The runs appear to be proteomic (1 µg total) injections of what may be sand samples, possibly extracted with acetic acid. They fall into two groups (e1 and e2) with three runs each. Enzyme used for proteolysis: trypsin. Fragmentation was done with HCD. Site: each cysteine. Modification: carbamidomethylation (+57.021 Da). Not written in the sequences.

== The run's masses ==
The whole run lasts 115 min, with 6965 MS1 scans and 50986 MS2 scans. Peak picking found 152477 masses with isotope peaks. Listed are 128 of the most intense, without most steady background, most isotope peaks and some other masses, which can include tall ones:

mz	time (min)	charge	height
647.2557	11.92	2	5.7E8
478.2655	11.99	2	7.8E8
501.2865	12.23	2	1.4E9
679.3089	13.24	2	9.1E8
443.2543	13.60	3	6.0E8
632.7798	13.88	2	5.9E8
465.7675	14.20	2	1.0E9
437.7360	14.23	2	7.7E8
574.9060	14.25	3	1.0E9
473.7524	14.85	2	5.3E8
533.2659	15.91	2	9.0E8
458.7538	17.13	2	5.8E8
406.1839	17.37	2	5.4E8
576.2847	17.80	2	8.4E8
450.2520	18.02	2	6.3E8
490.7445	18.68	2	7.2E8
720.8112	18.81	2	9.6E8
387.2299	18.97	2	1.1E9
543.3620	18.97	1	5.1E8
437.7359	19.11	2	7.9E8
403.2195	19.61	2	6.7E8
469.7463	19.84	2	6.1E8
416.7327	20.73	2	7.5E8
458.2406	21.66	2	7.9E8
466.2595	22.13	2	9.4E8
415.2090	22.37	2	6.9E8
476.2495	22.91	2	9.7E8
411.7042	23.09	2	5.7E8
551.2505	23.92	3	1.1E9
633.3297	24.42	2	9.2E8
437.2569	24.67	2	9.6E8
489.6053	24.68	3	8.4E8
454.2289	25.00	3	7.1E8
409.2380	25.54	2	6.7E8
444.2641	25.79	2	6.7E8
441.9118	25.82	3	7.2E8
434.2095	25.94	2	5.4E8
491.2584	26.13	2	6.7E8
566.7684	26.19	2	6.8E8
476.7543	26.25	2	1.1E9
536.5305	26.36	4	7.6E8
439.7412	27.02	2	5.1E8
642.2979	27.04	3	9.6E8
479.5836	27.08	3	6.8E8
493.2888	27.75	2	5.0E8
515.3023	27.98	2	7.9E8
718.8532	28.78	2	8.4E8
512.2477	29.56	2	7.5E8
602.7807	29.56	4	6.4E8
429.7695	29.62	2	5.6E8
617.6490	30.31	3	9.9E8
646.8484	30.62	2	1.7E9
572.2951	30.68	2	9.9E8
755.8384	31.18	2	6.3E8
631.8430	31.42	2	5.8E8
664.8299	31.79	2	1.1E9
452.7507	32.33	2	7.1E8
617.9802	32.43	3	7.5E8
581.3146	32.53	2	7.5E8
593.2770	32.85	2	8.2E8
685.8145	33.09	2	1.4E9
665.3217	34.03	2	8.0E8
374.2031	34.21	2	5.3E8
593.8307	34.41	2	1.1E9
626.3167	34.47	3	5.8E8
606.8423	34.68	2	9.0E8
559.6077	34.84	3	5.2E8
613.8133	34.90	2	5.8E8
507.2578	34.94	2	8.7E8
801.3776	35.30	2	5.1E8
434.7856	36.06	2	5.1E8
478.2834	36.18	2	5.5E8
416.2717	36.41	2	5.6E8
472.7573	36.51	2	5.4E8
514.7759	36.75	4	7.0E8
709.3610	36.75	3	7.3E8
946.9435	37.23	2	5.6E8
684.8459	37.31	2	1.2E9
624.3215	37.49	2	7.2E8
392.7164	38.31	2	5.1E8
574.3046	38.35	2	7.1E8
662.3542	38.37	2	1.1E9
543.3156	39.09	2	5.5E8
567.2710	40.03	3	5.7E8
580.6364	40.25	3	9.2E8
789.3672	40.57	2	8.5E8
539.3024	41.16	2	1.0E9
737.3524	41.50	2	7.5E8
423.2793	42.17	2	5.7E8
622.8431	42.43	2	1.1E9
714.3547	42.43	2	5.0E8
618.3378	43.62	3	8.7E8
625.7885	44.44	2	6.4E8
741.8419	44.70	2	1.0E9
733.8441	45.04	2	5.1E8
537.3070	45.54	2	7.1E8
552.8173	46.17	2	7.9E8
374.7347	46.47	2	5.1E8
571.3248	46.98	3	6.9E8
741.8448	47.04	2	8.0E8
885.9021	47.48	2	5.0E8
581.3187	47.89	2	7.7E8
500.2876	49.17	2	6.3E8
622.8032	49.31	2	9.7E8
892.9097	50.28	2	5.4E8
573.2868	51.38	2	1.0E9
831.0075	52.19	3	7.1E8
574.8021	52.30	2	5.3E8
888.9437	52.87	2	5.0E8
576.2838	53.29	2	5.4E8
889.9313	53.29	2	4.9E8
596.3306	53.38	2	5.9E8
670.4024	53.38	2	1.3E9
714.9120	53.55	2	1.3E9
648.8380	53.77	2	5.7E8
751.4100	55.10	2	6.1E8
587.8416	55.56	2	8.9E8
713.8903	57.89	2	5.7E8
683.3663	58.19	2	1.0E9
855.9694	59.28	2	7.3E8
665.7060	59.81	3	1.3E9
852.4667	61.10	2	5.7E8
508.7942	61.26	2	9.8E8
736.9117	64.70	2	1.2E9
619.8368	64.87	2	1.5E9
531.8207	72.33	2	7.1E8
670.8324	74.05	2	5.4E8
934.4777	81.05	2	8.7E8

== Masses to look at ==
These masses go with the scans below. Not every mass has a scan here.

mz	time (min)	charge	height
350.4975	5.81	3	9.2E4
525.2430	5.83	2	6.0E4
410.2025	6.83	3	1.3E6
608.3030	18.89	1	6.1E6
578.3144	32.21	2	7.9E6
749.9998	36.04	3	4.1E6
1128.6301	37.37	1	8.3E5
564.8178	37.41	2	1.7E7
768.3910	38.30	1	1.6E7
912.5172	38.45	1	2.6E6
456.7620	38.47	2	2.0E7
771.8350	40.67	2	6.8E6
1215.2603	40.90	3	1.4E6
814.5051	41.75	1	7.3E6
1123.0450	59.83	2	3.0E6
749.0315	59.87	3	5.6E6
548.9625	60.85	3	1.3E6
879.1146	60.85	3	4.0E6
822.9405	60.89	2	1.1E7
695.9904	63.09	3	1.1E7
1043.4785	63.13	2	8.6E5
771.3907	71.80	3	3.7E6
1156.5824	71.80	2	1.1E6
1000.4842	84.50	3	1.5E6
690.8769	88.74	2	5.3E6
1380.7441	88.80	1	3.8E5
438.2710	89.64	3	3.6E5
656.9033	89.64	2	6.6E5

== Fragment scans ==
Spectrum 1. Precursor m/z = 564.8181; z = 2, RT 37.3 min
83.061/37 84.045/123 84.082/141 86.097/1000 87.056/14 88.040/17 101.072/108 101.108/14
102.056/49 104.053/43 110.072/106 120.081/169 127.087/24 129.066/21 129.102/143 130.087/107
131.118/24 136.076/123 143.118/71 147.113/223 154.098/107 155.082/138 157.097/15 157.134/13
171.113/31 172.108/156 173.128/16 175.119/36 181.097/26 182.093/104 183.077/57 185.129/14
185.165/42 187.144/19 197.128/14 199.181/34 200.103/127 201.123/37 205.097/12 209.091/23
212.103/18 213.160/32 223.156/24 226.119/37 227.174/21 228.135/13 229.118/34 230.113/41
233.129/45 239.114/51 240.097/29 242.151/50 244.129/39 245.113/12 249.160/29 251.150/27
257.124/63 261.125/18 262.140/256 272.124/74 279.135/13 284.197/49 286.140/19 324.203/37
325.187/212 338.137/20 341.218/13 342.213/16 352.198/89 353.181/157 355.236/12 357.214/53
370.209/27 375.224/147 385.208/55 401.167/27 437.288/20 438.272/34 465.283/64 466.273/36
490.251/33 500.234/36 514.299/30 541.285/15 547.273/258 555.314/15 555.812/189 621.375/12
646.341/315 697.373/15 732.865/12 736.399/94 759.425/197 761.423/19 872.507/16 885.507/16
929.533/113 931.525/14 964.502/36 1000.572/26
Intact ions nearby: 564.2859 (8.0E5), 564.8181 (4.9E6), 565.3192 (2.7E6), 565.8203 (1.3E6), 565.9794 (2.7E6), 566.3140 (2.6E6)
Best candidate: QAGLIVGDIDK
Probability: 0.99
Next best: none found
Interpreted peaks: 84.045 imm(Q-NH3), 84.082 imm(K-NH3), 86.097 imm(L/I), 88.040 imm(D), 101.072 a1, 101.108 imm(K), 129.066 internal AG, 129.102 y1-H2O, 130.087 y1-NH3, 143.118 internal GL-CO, 147.113 y1, 157.097 internal VG, 171.113 internal GL, 172.108 a2, 182.093 b2-H2O, 183.077 b2-NH3, 185.165 internal IV-CO, 199.181 internal LI-CO, 200.103 b2, 201.123 internal DI-CO, 213.160 internal IV, 227.174 internal LI, 229.118 internal DI, 239.114 b3-H2O, 240.097 b3-NH3, 242.151 internal AGL, 244.129 y2-H2O, 245.113 y2-NH3, 257.124 b3, 262.140 y2, 272.124 internal VGD, 284.197 internal GLI, 286.140 internal GDI, 342.213 a4, 352.198 b4-H2O, 353.181 b4-NH3, 355.236 internal AGLI, 357.214 y3-H2O, 370.209 b4, 375.224 y3, 385.208 internal IVGD, 401.167 internal GDID, 465.283 b5-H2O, 490.251 y4, 547.273 y5, 555.812 precursor-H2O²⁺, 621.375 b7-H2O, 646.341 y6, 736.399 b8-H2O, 759.425 y7, 872.507 y8, 929.533 y9, 964.502 b10-H2O, 1000.572 y10

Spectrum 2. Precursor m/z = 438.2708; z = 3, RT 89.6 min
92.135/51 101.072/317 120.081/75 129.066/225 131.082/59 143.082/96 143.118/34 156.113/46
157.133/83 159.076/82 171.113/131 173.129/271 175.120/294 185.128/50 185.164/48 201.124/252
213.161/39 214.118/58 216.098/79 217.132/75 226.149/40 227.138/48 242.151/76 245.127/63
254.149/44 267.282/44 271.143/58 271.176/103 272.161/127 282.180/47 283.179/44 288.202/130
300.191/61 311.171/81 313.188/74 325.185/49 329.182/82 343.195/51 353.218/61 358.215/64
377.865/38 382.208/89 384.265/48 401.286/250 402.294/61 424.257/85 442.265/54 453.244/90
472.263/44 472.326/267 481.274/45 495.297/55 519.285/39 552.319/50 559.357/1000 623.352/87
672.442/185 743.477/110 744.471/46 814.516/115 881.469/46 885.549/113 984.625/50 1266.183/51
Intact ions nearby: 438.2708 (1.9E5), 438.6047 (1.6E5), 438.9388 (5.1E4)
Best candidate: GASIVAAAISALLR
Probability: 0.99
Next best: none found
Interpreted peaks: 101.072 a2, 129.066 b2, 131.082 internal AS-CO, 143.082 internal AA, 143.118 internal VA-CO, 157.133 internal AI-CO, 159.076 internal AS, 171.113 internal VA, 173.129 internal SI-CO, 175.120 y1, 185.128 internal AI, 185.164 internal IV-CO, 201.124 internal SI, 213.161 internal IV, 214.118 internal AAA, 216.098 b3, 242.151 internal VAA, 254.149 internal ASI-H2O, 271.176 y2-NH3, 272.161 internal ASI, 282.180 internal SIV-H2O, 288.202 y2, 300.191 internal SIV, 311.171 b4-H2O, 313.188 internal VAAA, 329.182 b4, 384.265 y3-NH3, 401.286 y3, 472.326 y4, 481.274 b6-H2O, 552.319 b7-H2O, 559.357 y5, 623.352 b8-H2O, 672.442 y6, 743.477 y7, 814.516 y8, 885.549 y9, 984.625 y10

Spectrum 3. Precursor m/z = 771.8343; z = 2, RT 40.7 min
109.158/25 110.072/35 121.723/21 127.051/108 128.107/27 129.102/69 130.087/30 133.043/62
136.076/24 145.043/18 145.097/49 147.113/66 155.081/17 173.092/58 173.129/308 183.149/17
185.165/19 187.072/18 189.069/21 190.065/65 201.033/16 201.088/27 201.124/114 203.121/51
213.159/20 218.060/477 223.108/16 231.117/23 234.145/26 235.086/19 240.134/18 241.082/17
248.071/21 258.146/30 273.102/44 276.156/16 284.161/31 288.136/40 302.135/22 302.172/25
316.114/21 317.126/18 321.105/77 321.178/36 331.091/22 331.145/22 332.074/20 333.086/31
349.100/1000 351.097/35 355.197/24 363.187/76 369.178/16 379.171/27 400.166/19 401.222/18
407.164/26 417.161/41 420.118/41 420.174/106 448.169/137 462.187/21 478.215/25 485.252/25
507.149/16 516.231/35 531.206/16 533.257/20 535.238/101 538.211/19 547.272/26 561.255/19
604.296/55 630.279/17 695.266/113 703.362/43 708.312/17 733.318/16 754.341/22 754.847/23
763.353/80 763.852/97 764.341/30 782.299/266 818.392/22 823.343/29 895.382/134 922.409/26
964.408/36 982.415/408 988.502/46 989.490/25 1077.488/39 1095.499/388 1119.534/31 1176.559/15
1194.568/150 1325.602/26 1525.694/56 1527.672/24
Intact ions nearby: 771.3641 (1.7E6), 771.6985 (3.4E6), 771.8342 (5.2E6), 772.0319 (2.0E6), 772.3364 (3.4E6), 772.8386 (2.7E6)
Best candidate: CGMVLSLSCGDSEK
Probability: 0.99
Next best: none found
Interpreted peaks: 129.102 y1-H2O, 130.087 y1-NH3, 133.043 a1, 147.113 y1, 185.165 internal VL-CO, 189.069 internal GM, 190.065 a2, 203.121 internal MV-CO, 213.159 internal VL, 218.060 b2, 231.117 internal MV, 248.071 internal SC, 258.146 y2-H2O, 276.156 y2, 288.136 internal GMV, 321.105 a3, 331.091 b3-H2O, 333.086 internal CGD, 349.100 b3, 363.187 y3, 401.222 internal GMVL, 420.118 internal SCGD, 420.174 a4, 448.169 b4, 478.215 y4, 533.257 a5, 535.238 y5, 561.255 b5, 630.279 b6-H2O, 695.266 y6, 782.299 y7, 895.382 y8, 964.408 y9-H2O, 982.415 y9, 1077.488 y10-H2O, 1095.499 y10, 1176.559 y11-H2O, 1194.568 y11, 1325.602 y12
Further peaks fit a co-eluting peptide: TVTAEEGVPDGHMGLDVGPESSK, 3+, precursor 771.36. Ions: 201.124 b2, 234.145 y2, 302.172 b3, 321.178 y3, 547.272 y5, 604.296 y6, 703.362 y7, 818.392 y8, 988.502 y10, 1119.534 y11, 1525.694 y15

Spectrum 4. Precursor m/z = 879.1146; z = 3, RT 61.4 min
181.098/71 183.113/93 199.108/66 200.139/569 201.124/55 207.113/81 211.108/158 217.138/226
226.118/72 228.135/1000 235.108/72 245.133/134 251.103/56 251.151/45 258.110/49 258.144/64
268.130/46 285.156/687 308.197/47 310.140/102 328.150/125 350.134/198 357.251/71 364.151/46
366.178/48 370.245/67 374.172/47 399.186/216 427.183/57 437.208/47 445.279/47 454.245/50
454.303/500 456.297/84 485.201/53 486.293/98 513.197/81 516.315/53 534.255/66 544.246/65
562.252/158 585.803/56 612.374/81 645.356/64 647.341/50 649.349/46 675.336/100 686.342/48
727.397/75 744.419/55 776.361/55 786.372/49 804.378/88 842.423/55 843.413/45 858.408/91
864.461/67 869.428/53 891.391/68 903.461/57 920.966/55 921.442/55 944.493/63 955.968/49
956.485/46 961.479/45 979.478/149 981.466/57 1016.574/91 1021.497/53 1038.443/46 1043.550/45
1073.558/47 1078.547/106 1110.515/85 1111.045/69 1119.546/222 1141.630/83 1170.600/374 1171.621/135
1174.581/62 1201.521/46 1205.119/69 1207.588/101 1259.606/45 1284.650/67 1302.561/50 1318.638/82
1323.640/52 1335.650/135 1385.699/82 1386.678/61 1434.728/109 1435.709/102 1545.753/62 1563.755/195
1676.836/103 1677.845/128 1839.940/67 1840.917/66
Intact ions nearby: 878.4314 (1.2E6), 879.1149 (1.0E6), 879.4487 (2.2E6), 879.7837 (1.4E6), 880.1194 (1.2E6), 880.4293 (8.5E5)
Best candidate: NIGLPTEAYIEVQEVHDDGTPPIK
Probability: 0.99
Next best: none found
Interpreted peaks: 181.098 internal PT-H2O, 199.108 internal PT, 200.139 a2, 207.113 internal AY-CO, 211.108 b2-NH3, 228.135 b2, 235.108 internal AY, 258.110 internal QE, 268.130 b3-NH3, 285.156 b3, 308.197 internal PPI, 310.140 internal PTE-H2O, 328.150 internal PTE, 357.251 y3, 364.151 internal EAY, 366.178 internal EVH, 399.186 internal PTEA, 454.303 y4, 562.252 internal PTEAY, 612.374 y6, 675.336 internal PTEAYI, 727.397 y7, 842.423 y8, 955.968 y17²⁺, 961.479 y9-H2O, 979.478 y9, 1078.547 y10, 1111.045 y20-NH3²⁺, 1119.546 y20²⁺, 1207.588 y11, 1318.638 y12-NH3, 1335.650 y12, 1434.728 y13, 1545.753 y14-H2O, 1563.755 y14, 1676.836 y15, 1677.845 y15 iso1, 1839.940 y16

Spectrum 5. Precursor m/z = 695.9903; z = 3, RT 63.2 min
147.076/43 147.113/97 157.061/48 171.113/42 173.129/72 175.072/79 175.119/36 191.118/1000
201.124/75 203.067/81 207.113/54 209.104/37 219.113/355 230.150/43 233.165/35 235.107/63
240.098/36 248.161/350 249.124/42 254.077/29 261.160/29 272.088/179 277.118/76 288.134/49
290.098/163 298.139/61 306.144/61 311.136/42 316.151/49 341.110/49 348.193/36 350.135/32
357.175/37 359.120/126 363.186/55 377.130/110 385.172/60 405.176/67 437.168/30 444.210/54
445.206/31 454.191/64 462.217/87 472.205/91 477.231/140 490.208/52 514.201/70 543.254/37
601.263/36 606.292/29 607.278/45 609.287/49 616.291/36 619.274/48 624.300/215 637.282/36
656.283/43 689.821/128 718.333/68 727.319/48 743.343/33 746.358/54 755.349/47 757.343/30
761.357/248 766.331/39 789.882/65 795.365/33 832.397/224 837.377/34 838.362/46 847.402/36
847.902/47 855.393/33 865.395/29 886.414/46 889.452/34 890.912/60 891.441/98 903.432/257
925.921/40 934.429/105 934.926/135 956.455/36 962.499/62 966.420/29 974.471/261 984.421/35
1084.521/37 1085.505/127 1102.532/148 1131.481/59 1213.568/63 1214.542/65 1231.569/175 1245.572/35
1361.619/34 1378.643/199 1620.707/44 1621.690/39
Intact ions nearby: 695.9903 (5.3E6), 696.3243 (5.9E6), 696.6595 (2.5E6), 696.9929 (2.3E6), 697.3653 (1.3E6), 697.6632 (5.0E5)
Best candidate: AFSSDSLFEQAAAHFNDTK
Probability: 0.99
Next best: none found
Interpreted peaks: 147.076 internal SS-CO, 147.113 y1, 157.061 internal SS-H2O, 173.129 internal SL-CO, 175.072 internal SS, 191.118 a2, 201.124 internal SL, 203.067 internal SD, 207.113 internal FS-CO, 209.104 internal AH, 219.113 b2, 230.150 y2-H2O, 233.165 internal LF-CO, 235.107 internal FS, 248.161 y2, 249.124 internal FE-CO, 261.160 internal LF, 272.088 internal SSD-H2O, 277.118 internal FE, 288.134 b3-H2O, 290.098 internal SSD, 298.139 internal DSL-H2O, 306.144 b3, 316.151 internal DSL, 348.193 internal SLF, 363.186 y3, 377.130 internal SSDS, 405.176 internal FEQ, 437.168 internal FSSD, 477.231 y4, 514.201 internal HFND, 543.254 y10-NH3²⁺, 606.292 y5-H2O, 607.278 y5-NH3, 616.291 y11²⁺, 624.300 y5, 689.821 y12²⁺, 743.343 y6-H2O, 746.358 y13²⁺, 761.357 y6, 789.882 y14²⁺, 832.397 y7, 837.377 b8-H2O, 847.402 y15²⁺, 847.902 y15²⁺ iso1, 855.393 b8, 886.414 y8-NH3, 890.912 y16²⁺, 903.432 y8, 925.921 y17-NH3²⁺, 934.429 y17²⁺, 934.926 y17²⁺ iso1, 956.455 y9-H2O, 966.420 b9-H2O, 974.471 y9, 984.421 b9, 1084.521 y10-H2O, 1085.505 y10-NH3, 1102.532 y10, 1213.568 y11-H2O, 1214.542 y11-NH3, 1231.569 y11, 1361.619 y12-NH3, 1378.643 y12

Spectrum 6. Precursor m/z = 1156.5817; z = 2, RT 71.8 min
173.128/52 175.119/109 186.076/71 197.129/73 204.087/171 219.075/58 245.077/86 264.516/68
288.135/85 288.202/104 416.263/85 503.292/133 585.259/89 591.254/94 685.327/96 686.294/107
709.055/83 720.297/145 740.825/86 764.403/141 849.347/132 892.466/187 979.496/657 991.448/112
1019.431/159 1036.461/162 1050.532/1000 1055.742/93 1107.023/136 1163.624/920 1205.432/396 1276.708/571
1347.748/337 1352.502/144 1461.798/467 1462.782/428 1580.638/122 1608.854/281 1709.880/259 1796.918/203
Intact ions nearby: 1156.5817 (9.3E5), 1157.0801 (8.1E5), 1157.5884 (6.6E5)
Best candidate: LGTDESTFNAILASQNFSQLR
Probability: 0.99
Next best: none found
Interpreted peaks: 175.119 y1, 245.077 internal DE, 288.202 y2, 416.263 y3, 503.292 y4, 585.259 b6-H2O, 686.294 b7-H2O, 764.403 y6, 892.466 y7, 979.496 y8, 1019.431 b10-NH3, 1036.461 b10, 1050.532 y9, 1163.624 y10, 1276.708 y11, 1347.748 y12, 1461.798 y13, 1608.854 y14, 1709.880 y15, 1796.918 y16

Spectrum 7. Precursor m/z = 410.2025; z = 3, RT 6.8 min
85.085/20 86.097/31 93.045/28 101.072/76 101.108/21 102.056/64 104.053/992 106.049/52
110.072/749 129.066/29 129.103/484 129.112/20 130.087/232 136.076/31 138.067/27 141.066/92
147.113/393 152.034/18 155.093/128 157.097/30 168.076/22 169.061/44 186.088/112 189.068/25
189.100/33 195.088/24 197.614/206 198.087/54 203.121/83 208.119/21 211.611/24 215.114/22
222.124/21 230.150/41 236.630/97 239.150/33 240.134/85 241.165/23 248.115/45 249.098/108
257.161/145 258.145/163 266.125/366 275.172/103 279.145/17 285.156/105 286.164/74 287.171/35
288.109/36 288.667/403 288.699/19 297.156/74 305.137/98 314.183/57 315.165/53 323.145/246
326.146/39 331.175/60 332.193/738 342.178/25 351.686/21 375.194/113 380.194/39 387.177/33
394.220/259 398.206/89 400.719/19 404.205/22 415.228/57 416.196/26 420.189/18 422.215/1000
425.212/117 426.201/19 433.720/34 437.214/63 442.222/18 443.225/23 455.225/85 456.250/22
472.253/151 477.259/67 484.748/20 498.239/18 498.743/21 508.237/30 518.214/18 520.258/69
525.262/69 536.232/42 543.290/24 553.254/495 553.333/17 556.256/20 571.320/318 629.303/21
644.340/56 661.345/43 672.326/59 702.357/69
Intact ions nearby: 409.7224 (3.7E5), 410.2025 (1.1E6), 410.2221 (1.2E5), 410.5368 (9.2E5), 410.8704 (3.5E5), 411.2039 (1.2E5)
Best candidate: HKQFHADMSK
Probability: 0.30
Next best: GEKGQDGQPGQK (prob. 0.05); something else (prob. 0.65)
The fragments do not clearly separate these candidates.
Interpreted peaks, assuming the first: 101.072 imm(Q), 101.108 imm(K), 104.053 imm(M), 110.072 imm(H), 129.103 y1-H2O, 130.087 y1-NH3, 147.113 y1, 189.100 b3-NH3²⁺, 197.614 b3²⁺, 375.194 b6²⁺, 394.220 b3

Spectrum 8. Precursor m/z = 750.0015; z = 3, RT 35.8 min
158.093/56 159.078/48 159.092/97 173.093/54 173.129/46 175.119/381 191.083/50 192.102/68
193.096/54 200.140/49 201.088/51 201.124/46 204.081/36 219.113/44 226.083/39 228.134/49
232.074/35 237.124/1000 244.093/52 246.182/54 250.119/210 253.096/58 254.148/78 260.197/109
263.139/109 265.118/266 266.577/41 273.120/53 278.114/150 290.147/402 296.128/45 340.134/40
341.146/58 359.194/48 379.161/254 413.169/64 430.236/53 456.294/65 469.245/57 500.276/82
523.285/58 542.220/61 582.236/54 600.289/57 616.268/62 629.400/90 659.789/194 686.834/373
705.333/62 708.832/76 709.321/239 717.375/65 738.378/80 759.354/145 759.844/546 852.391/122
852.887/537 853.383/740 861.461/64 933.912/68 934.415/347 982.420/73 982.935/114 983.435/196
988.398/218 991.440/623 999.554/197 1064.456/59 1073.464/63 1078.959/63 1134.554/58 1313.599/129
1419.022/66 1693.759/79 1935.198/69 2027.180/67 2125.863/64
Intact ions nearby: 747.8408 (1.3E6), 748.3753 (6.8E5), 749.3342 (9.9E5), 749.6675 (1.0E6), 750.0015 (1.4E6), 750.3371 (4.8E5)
Best candidate: no reliable match

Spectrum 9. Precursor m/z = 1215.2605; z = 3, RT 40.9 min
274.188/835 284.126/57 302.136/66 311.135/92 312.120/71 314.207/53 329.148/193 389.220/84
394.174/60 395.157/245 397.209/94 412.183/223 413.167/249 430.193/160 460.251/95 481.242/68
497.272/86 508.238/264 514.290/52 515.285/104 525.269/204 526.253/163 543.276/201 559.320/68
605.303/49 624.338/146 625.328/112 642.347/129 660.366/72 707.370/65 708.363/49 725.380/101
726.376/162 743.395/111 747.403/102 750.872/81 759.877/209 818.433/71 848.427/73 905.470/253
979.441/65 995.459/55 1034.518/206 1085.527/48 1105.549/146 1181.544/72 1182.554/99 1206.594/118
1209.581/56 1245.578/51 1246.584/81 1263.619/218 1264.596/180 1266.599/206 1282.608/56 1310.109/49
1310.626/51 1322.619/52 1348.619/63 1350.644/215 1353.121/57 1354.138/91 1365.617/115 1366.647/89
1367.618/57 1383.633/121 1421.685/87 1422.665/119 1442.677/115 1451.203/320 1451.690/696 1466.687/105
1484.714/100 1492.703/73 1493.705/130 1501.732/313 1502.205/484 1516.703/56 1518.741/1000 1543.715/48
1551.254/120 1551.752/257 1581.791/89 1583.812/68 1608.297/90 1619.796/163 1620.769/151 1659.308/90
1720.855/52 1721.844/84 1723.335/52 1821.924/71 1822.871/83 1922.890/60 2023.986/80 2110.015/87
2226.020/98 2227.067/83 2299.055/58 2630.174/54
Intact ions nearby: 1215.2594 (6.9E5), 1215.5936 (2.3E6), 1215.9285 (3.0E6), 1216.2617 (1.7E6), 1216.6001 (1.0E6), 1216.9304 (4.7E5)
Best candidate: QAETLVTPVSSPHASDTTTTTPASGTAESASTVADVR
Probability: 0.99
Next best: none found
Interpreted peaks: 274.188 y2, 284.126 internal AET-H2O, 302.136 internal AET, 311.135 b3-H2O, 312.120 b3-NH3, 314.207 internal TLV, 329.148 b3, 389.220 y3, 412.183 b4-H2O, 413.167 b4-NH3, 430.193 b4, 460.251 y4, 515.285 a5, 525.269 b5-H2O, 526.253 b5-NH3, 543.276 b5, 559.320 y5, 605.303 internal PVSSPH, 624.338 b6-H2O, 625.328 b6-NH3, 642.347 b6, 660.366 y6, 725.380 b7-H2O, 726.376 b7-NH3, 743.395 b7, 747.403 y7, 750.872 y16-H2O²⁺, 759.877 y16²⁺, 818.433 y8, 905.470 y9, 1034.518 y10, 1105.549 y11, 1182.554 b24-NH3²⁺, 1206.594 y12, 1209.581 precursor-NH3³⁺, 1246.584 y13-NH3, 1263.619 y13, 1350.644 y14, 1353.121 y28²⁺, 1421.685 y15, 1442.677 y30-NH3²⁺, 1451.203 y30²⁺, 1492.703 b31²⁺, 1501.732 y31²⁺, 1518.741 y16, 1551.254 y32²⁺, 1551.752 y32²⁺ iso1, 1619.796 y17, 1620.769 b16, 1720.855 y18, 1721.844 b17, 1822.871 b18, 2023.986 y21, 2226.020 y23

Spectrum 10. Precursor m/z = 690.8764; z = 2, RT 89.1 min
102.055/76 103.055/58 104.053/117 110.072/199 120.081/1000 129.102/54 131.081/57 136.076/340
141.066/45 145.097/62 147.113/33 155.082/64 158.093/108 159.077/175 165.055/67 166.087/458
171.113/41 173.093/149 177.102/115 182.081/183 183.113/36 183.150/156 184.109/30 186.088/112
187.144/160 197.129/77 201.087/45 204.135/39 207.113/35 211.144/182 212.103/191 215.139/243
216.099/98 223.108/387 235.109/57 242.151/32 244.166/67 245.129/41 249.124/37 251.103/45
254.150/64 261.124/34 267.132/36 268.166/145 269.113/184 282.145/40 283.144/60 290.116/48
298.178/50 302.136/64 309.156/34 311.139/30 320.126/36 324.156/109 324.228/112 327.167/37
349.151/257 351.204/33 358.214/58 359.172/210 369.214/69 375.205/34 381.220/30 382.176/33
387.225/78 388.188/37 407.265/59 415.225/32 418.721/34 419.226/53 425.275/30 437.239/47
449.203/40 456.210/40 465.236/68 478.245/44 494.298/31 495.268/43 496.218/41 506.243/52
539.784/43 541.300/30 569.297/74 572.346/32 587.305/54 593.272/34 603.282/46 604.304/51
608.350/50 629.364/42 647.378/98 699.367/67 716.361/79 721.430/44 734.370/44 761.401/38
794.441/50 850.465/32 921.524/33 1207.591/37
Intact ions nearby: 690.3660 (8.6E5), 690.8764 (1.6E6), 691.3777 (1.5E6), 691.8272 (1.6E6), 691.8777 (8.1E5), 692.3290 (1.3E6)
Best candidate: ATITAEFPILTGF
Probability: 0.99
Next best: none found
Interpreted peaks: 102.055 imm(E), 120.081 imm(F), 145.097 a2, 155.082 b2-H2O, 166.087 y1, 173.093 b2, 223.108 y2, 268.166 b3-H2O, 302.136 internal TAE, 324.156 y3, 324.228 internal PIL, 358.214 internal FPI, 369.214 b4-H2O, 387.225 b4, 419.226 y4-H2O, 425.275 internal PILT, 437.239 y4, 449.203 internal TAEF, 569.297 b6-H2O, 587.305 b6, 629.364 y6-H2O, 647.378 y6, 716.361 b7-H2O, 734.370 b7, 794.441 y7

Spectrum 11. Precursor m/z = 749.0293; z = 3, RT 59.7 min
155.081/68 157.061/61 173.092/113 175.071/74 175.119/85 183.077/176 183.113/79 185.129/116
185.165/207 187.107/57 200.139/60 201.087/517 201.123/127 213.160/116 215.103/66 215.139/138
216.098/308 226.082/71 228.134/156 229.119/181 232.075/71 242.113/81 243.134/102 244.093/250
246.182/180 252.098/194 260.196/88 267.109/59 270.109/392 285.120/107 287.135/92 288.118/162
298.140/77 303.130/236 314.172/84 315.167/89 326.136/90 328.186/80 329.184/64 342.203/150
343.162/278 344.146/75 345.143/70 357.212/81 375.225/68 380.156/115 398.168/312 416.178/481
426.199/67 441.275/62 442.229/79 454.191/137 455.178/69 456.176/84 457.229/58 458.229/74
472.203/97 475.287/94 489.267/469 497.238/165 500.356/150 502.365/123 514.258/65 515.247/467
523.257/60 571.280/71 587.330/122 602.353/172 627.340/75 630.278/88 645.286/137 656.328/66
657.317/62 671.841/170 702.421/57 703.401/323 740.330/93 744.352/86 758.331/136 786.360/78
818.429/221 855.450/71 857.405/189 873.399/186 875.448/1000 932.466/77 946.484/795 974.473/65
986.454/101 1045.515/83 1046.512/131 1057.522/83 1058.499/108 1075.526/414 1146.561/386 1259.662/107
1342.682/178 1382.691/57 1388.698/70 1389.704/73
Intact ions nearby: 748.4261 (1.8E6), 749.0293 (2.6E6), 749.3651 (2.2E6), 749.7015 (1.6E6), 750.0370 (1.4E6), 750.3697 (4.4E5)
Best candidate: (+42.01)-ASSQVQDVELAEAGDTINEVK
Probability: 0.90
Next best: none found
Interpreted peaks: 157.061 internal SS-H2O, 173.092 a2, 175.071 internal SS, 183.077 b2-H2O, 185.129 internal LA, 187.107 internal DV-CO, 200.139 internal QV-CO, 201.087 b2, 201.123 internal VE-CO, 215.103 internal DV, 215.139 internal TI, 216.098 internal SQ, 228.134 internal QV, 229.119 internal VE, 243.134 internal EL, 244.093 internal QD, 246.182 y2, 270.109 b3-H2O, 285.120 internal SSQ-H2O, 288.118 b3, 303.130 internal SSQ, 314.172 internal ELA, 315.167 internal SQV, 326.136 internal DVE-H2O, 329.184 internal TIN, 342.203 internal VEL, 343.162 internal VQD, 344.146 internal DVE, 345.143 internal AGDT, 357.212 y3-H2O, 375.225 y3, 398.168 b4-H2O, 416.178 b4, 442.229 internal VQDV, 457.229 internal DVEL, 472.203 internal QDVE, 489.267 y4, 497.238 b5-H2O, 515.247 b5, 602.353 y5, 703.401 y6, 740.330 b7-H2O, 758.331 b7, 818.429 y7, 857.405 b8, 875.448 y8, 946.484 y9, 986.454 b9, 1057.522 y10-H2O, 1058.499 y10-NH3, 1075.526 y10, 1146.561 y11, 1259.662 y12, 1388.698 y13, 1389.704 y13 iso1

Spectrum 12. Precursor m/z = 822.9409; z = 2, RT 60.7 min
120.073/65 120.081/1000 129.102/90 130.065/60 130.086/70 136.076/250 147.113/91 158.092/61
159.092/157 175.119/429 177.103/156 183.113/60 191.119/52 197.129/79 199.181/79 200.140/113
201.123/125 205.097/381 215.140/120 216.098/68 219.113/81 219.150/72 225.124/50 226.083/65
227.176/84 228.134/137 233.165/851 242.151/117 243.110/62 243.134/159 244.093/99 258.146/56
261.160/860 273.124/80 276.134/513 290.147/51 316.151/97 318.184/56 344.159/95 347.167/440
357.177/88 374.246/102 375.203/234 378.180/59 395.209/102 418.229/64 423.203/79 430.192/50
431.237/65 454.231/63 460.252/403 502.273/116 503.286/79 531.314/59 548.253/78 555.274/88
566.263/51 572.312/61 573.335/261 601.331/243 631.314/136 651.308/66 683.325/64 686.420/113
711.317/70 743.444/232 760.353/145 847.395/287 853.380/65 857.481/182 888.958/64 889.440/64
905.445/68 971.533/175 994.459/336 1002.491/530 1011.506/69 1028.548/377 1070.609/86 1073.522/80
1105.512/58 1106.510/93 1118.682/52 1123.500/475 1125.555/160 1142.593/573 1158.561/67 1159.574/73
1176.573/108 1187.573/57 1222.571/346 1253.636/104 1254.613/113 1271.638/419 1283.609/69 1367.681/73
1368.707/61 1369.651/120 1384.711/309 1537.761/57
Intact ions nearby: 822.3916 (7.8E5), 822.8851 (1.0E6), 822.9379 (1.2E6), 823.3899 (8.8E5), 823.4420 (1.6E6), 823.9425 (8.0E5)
Best candidate: FLLENGNNGLLLGDR
Probability: 0.99
Next best: none found
Interpreted peaks: 120.081 imm(F), 158.092 y1-NH3, 175.119 y1, 199.181 internal LL-CO, 215.140 internal LE-CO, 216.098 internal EN-CO, 225.124 internal LE-H2O, 226.083 internal EN-H2O, 227.176 internal LL, 233.165 a2, 243.134 internal LE, 244.093 internal EN, 261.160 b2, 273.124 y2-NH3, 290.147 y2, 347.167 y3, 357.177 internal LEN, 374.246 b3, 460.252 y4, 503.286 b4, 573.335 y5, 686.420 y6, 743.444 y7, 857.481 y8, 971.533 y9, 1028.548 y10, 1125.555 y11-NH3, 1142.593 y11, 1253.636 y12-H2O, 1254.613 y12-NH3, 1271.638 y12, 1367.681 y13-NH3, 1384.711 y13
Further peaks fit a co-eluting peptide: GFAFVEFSEEAGAQR, 2+, precursor 822.89. Ions: 205.097 b2, 276.134 b3, 423.203 b4, 431.237 y4, 502.273 y5, 631.314 y6, 847.395 y8, 994.459 y9, 1123.500 y10, 1222.571 y11

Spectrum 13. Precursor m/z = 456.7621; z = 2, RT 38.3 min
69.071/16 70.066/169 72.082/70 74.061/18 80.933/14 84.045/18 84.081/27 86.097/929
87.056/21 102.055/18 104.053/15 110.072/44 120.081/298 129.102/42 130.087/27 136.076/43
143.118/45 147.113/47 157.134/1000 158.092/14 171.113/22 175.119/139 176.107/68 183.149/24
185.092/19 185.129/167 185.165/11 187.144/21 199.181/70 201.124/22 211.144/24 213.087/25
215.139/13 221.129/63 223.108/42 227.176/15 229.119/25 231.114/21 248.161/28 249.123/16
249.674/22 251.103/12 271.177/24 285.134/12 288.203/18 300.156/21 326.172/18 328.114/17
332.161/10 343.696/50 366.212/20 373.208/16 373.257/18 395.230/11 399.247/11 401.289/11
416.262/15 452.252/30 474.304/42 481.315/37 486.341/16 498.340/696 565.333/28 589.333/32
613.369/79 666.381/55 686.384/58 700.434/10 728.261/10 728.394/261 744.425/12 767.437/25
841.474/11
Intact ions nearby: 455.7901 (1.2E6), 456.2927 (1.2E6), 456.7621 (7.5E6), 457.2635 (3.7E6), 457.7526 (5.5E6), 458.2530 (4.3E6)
Best candidate: AIDDPLLR
Probability: 0.99
Next best: none found
Interpreted peaks: 70.066 imm(P), 86.097 imm(L/I), 157.134 a2, 158.092 y1-NH3, 175.119 y1, 183.149 internal PL-CO, 185.092 internal DP-CO, 185.129 b2, 199.181 internal LL-CO, 201.124 internal ID-CO, 211.144 internal PL, 213.087 internal DP, 227.176 internal LL, 229.119 internal ID, 249.674 y4²⁺, 271.177 y2-NH3, 288.203 y2, 300.156 b3, 326.172 internal DPL, 328.114 internal DDP, 401.289 y3, 481.315 y4-NH3, 498.340 y4, 613.369 y5, 728.394 y6, 841.474 y7

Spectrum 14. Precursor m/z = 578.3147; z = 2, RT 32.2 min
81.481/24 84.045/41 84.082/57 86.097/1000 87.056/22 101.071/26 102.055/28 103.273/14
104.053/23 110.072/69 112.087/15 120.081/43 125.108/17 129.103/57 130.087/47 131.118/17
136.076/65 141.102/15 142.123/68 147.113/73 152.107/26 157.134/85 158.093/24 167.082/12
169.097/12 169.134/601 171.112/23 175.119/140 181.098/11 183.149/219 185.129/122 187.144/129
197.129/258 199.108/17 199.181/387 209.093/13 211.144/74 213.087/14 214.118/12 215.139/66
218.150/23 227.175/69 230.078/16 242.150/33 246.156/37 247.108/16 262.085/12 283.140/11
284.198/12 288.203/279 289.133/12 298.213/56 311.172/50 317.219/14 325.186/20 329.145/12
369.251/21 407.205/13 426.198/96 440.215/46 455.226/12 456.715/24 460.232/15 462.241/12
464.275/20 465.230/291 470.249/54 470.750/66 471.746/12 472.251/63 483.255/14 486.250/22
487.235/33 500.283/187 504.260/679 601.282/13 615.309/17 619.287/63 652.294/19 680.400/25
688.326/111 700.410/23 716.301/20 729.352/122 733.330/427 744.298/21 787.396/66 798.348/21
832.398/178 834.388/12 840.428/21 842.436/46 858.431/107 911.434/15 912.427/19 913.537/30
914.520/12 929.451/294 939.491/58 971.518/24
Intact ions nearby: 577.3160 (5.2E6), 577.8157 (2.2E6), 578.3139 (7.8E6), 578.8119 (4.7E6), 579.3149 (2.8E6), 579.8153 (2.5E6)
Best candidate: LIPVNDPTMR
Probability: 0.99
Next best: none found
Interpreted peaks: 86.097 imm(L/I), 87.056 imm(N), 104.053 imm(M), 112.087 imm(R-NH3), 158.093 y1-NH3, 169.134 internal PV-CO, 171.112 internal PT-CO, 175.119 y1, 181.098 internal PT-H2O, 183.149 internal IP-CO, 197.129 internal PV, 199.108 internal PT, 199.181 a2, 211.144 internal IP, 213.087 internal DP, 214.118 internal VN, 227.175 b2, 230.078 internal ND, 289.133 y2-NH3, 311.172 internal PVN, 329.145 internal VND, 407.205 y3, 426.198 internal PVND, 456.715 y8-NH3²⁺, 465.230 y8²⁺, 486.250 y4-H2O, 487.235 y4-NH3, 504.260 y4, 601.282 y5-H2O, 619.287 y5, 716.301 y6-NH3, 733.330 y6, 832.398 y7, 911.434 y8-H2O, 912.427 y8-NH3, 929.451 y8

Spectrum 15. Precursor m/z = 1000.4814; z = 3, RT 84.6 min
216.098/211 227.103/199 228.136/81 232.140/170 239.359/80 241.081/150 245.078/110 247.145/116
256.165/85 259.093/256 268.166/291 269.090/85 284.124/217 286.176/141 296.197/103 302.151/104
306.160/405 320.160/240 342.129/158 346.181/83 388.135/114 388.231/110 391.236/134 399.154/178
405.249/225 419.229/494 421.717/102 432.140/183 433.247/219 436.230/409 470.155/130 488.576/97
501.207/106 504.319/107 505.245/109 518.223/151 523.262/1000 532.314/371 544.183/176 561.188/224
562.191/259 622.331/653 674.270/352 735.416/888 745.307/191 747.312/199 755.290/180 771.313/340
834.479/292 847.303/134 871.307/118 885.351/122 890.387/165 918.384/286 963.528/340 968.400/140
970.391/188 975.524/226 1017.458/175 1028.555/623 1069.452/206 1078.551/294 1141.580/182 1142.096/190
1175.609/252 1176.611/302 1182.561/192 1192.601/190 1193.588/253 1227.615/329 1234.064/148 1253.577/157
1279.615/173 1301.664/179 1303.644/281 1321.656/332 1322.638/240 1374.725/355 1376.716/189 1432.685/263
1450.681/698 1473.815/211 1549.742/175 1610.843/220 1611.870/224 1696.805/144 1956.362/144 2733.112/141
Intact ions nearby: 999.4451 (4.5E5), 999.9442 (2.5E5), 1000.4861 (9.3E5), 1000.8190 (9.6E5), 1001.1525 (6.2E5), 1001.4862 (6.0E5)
Best candidate: ITAFVPNDGCLNFVEENDEVLVSGFGR picked at isotope +1
Probability: 0.90
Next best: none found
Interpreted peaks: 232.140 y2, 268.166 b3-H2O, 286.176 b3, 302.151 internal TAF-H2O, 320.160 internal TAF, 405.249 a4, 419.229 internal TAFV, 433.247 b4, 436.230 y4, 504.319 a5, 505.245 y5-H2O, 523.262 y5, 532.314 b5, 544.183 internal PNDGC, 622.331 y6, 735.416 y7, 834.479 y8, 963.528 y9, 1078.551 y10, 1192.601 y11, 1234.064 y22²⁺, 1432.685 y13-H2O, 1450.681 y13, 1549.742 y14, 1696.805 y15

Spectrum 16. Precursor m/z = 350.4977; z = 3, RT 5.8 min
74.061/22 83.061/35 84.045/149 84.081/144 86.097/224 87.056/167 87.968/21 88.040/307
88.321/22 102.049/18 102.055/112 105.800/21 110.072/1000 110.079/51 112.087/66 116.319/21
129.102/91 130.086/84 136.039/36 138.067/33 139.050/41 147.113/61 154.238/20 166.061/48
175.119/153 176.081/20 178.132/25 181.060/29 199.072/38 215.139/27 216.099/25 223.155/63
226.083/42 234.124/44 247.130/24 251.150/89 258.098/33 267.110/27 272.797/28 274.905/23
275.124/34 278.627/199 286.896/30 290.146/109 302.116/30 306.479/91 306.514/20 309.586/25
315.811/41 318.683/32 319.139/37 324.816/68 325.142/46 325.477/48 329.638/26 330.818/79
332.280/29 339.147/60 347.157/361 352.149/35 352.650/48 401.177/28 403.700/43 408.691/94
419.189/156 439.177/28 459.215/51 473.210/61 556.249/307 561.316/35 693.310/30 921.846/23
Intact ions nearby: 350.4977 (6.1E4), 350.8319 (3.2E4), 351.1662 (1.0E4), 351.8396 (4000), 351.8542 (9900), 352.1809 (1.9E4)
Best candidate: NELHHEDR
Probability: 0.99
Next best: none found
Interpreted peaks: 84.045 imm(E-H2O), 86.097 imm(L/I), 87.056 a1, 88.040 imm(D), 102.055 imm(E), 110.072 imm(H), 112.087 imm(R-NH3), 175.119 y1, 216.099 a2, 223.155 internal LH-CO, 226.083 b2-H2O, 247.130 internal HH-CO, 251.150 internal LH, 267.110 internal HE, 275.124 internal HH, 278.627 y4²⁺, 290.146 y2, 347.157 y5²⁺, 401.177 y3-H2O, 403.700 y6²⁺, 419.189 y3, 459.215 y7-H2O²⁺, 556.249 y4, 693.310 y5

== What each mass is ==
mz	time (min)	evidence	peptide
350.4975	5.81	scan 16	NELHHEDR
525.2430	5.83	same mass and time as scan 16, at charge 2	NELHHEDR
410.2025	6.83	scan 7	HKQFHADMSK (only a guess)
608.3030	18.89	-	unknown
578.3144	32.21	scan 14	LIPVNDPTMR
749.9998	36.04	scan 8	unknown
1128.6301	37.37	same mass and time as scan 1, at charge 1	QAGLIVGDIDK
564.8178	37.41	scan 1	QAGLIVGDIDK
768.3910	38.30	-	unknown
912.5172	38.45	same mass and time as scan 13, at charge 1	AIDDPLLR
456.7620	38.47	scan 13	AIDDPLLR
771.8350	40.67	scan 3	CGMVLSLSCGDSEK
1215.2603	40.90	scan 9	QAETLVTPVSSPHASDTTTTTPASGTAESASTVADVR
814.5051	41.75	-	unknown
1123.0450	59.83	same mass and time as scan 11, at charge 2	(+42.01)-ASSQVQDVELAEAGDTINEVK
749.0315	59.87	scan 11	(+42.01)-ASSQVQDVELAEAGDTINEVK
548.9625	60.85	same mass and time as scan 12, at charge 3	FLLENGNNGLLLGDR
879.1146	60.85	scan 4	NIGLPTEAYIEVQEVHDDGTPPIK
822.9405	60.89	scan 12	FLLENGNNGLLLGDR
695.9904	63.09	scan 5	AFSSDSLFEQAAAHFNDTK
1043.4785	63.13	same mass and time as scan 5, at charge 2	AFSSDSLFEQAAAHFNDTK
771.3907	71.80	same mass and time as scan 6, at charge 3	LGTDESTFNAILASQNFSQLR
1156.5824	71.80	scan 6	LGTDESTFNAILASQNFSQLR
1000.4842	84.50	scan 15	ITAFVPNDGCLNFVEENDEVLVSGFGR picked at isotope +1
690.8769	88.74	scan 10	ATITAEFPILTGF
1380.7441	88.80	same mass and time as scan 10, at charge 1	ATITAEFPILTGF
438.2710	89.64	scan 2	GASIVAAAISALLR
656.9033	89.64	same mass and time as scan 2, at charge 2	GASIVAAAISALLR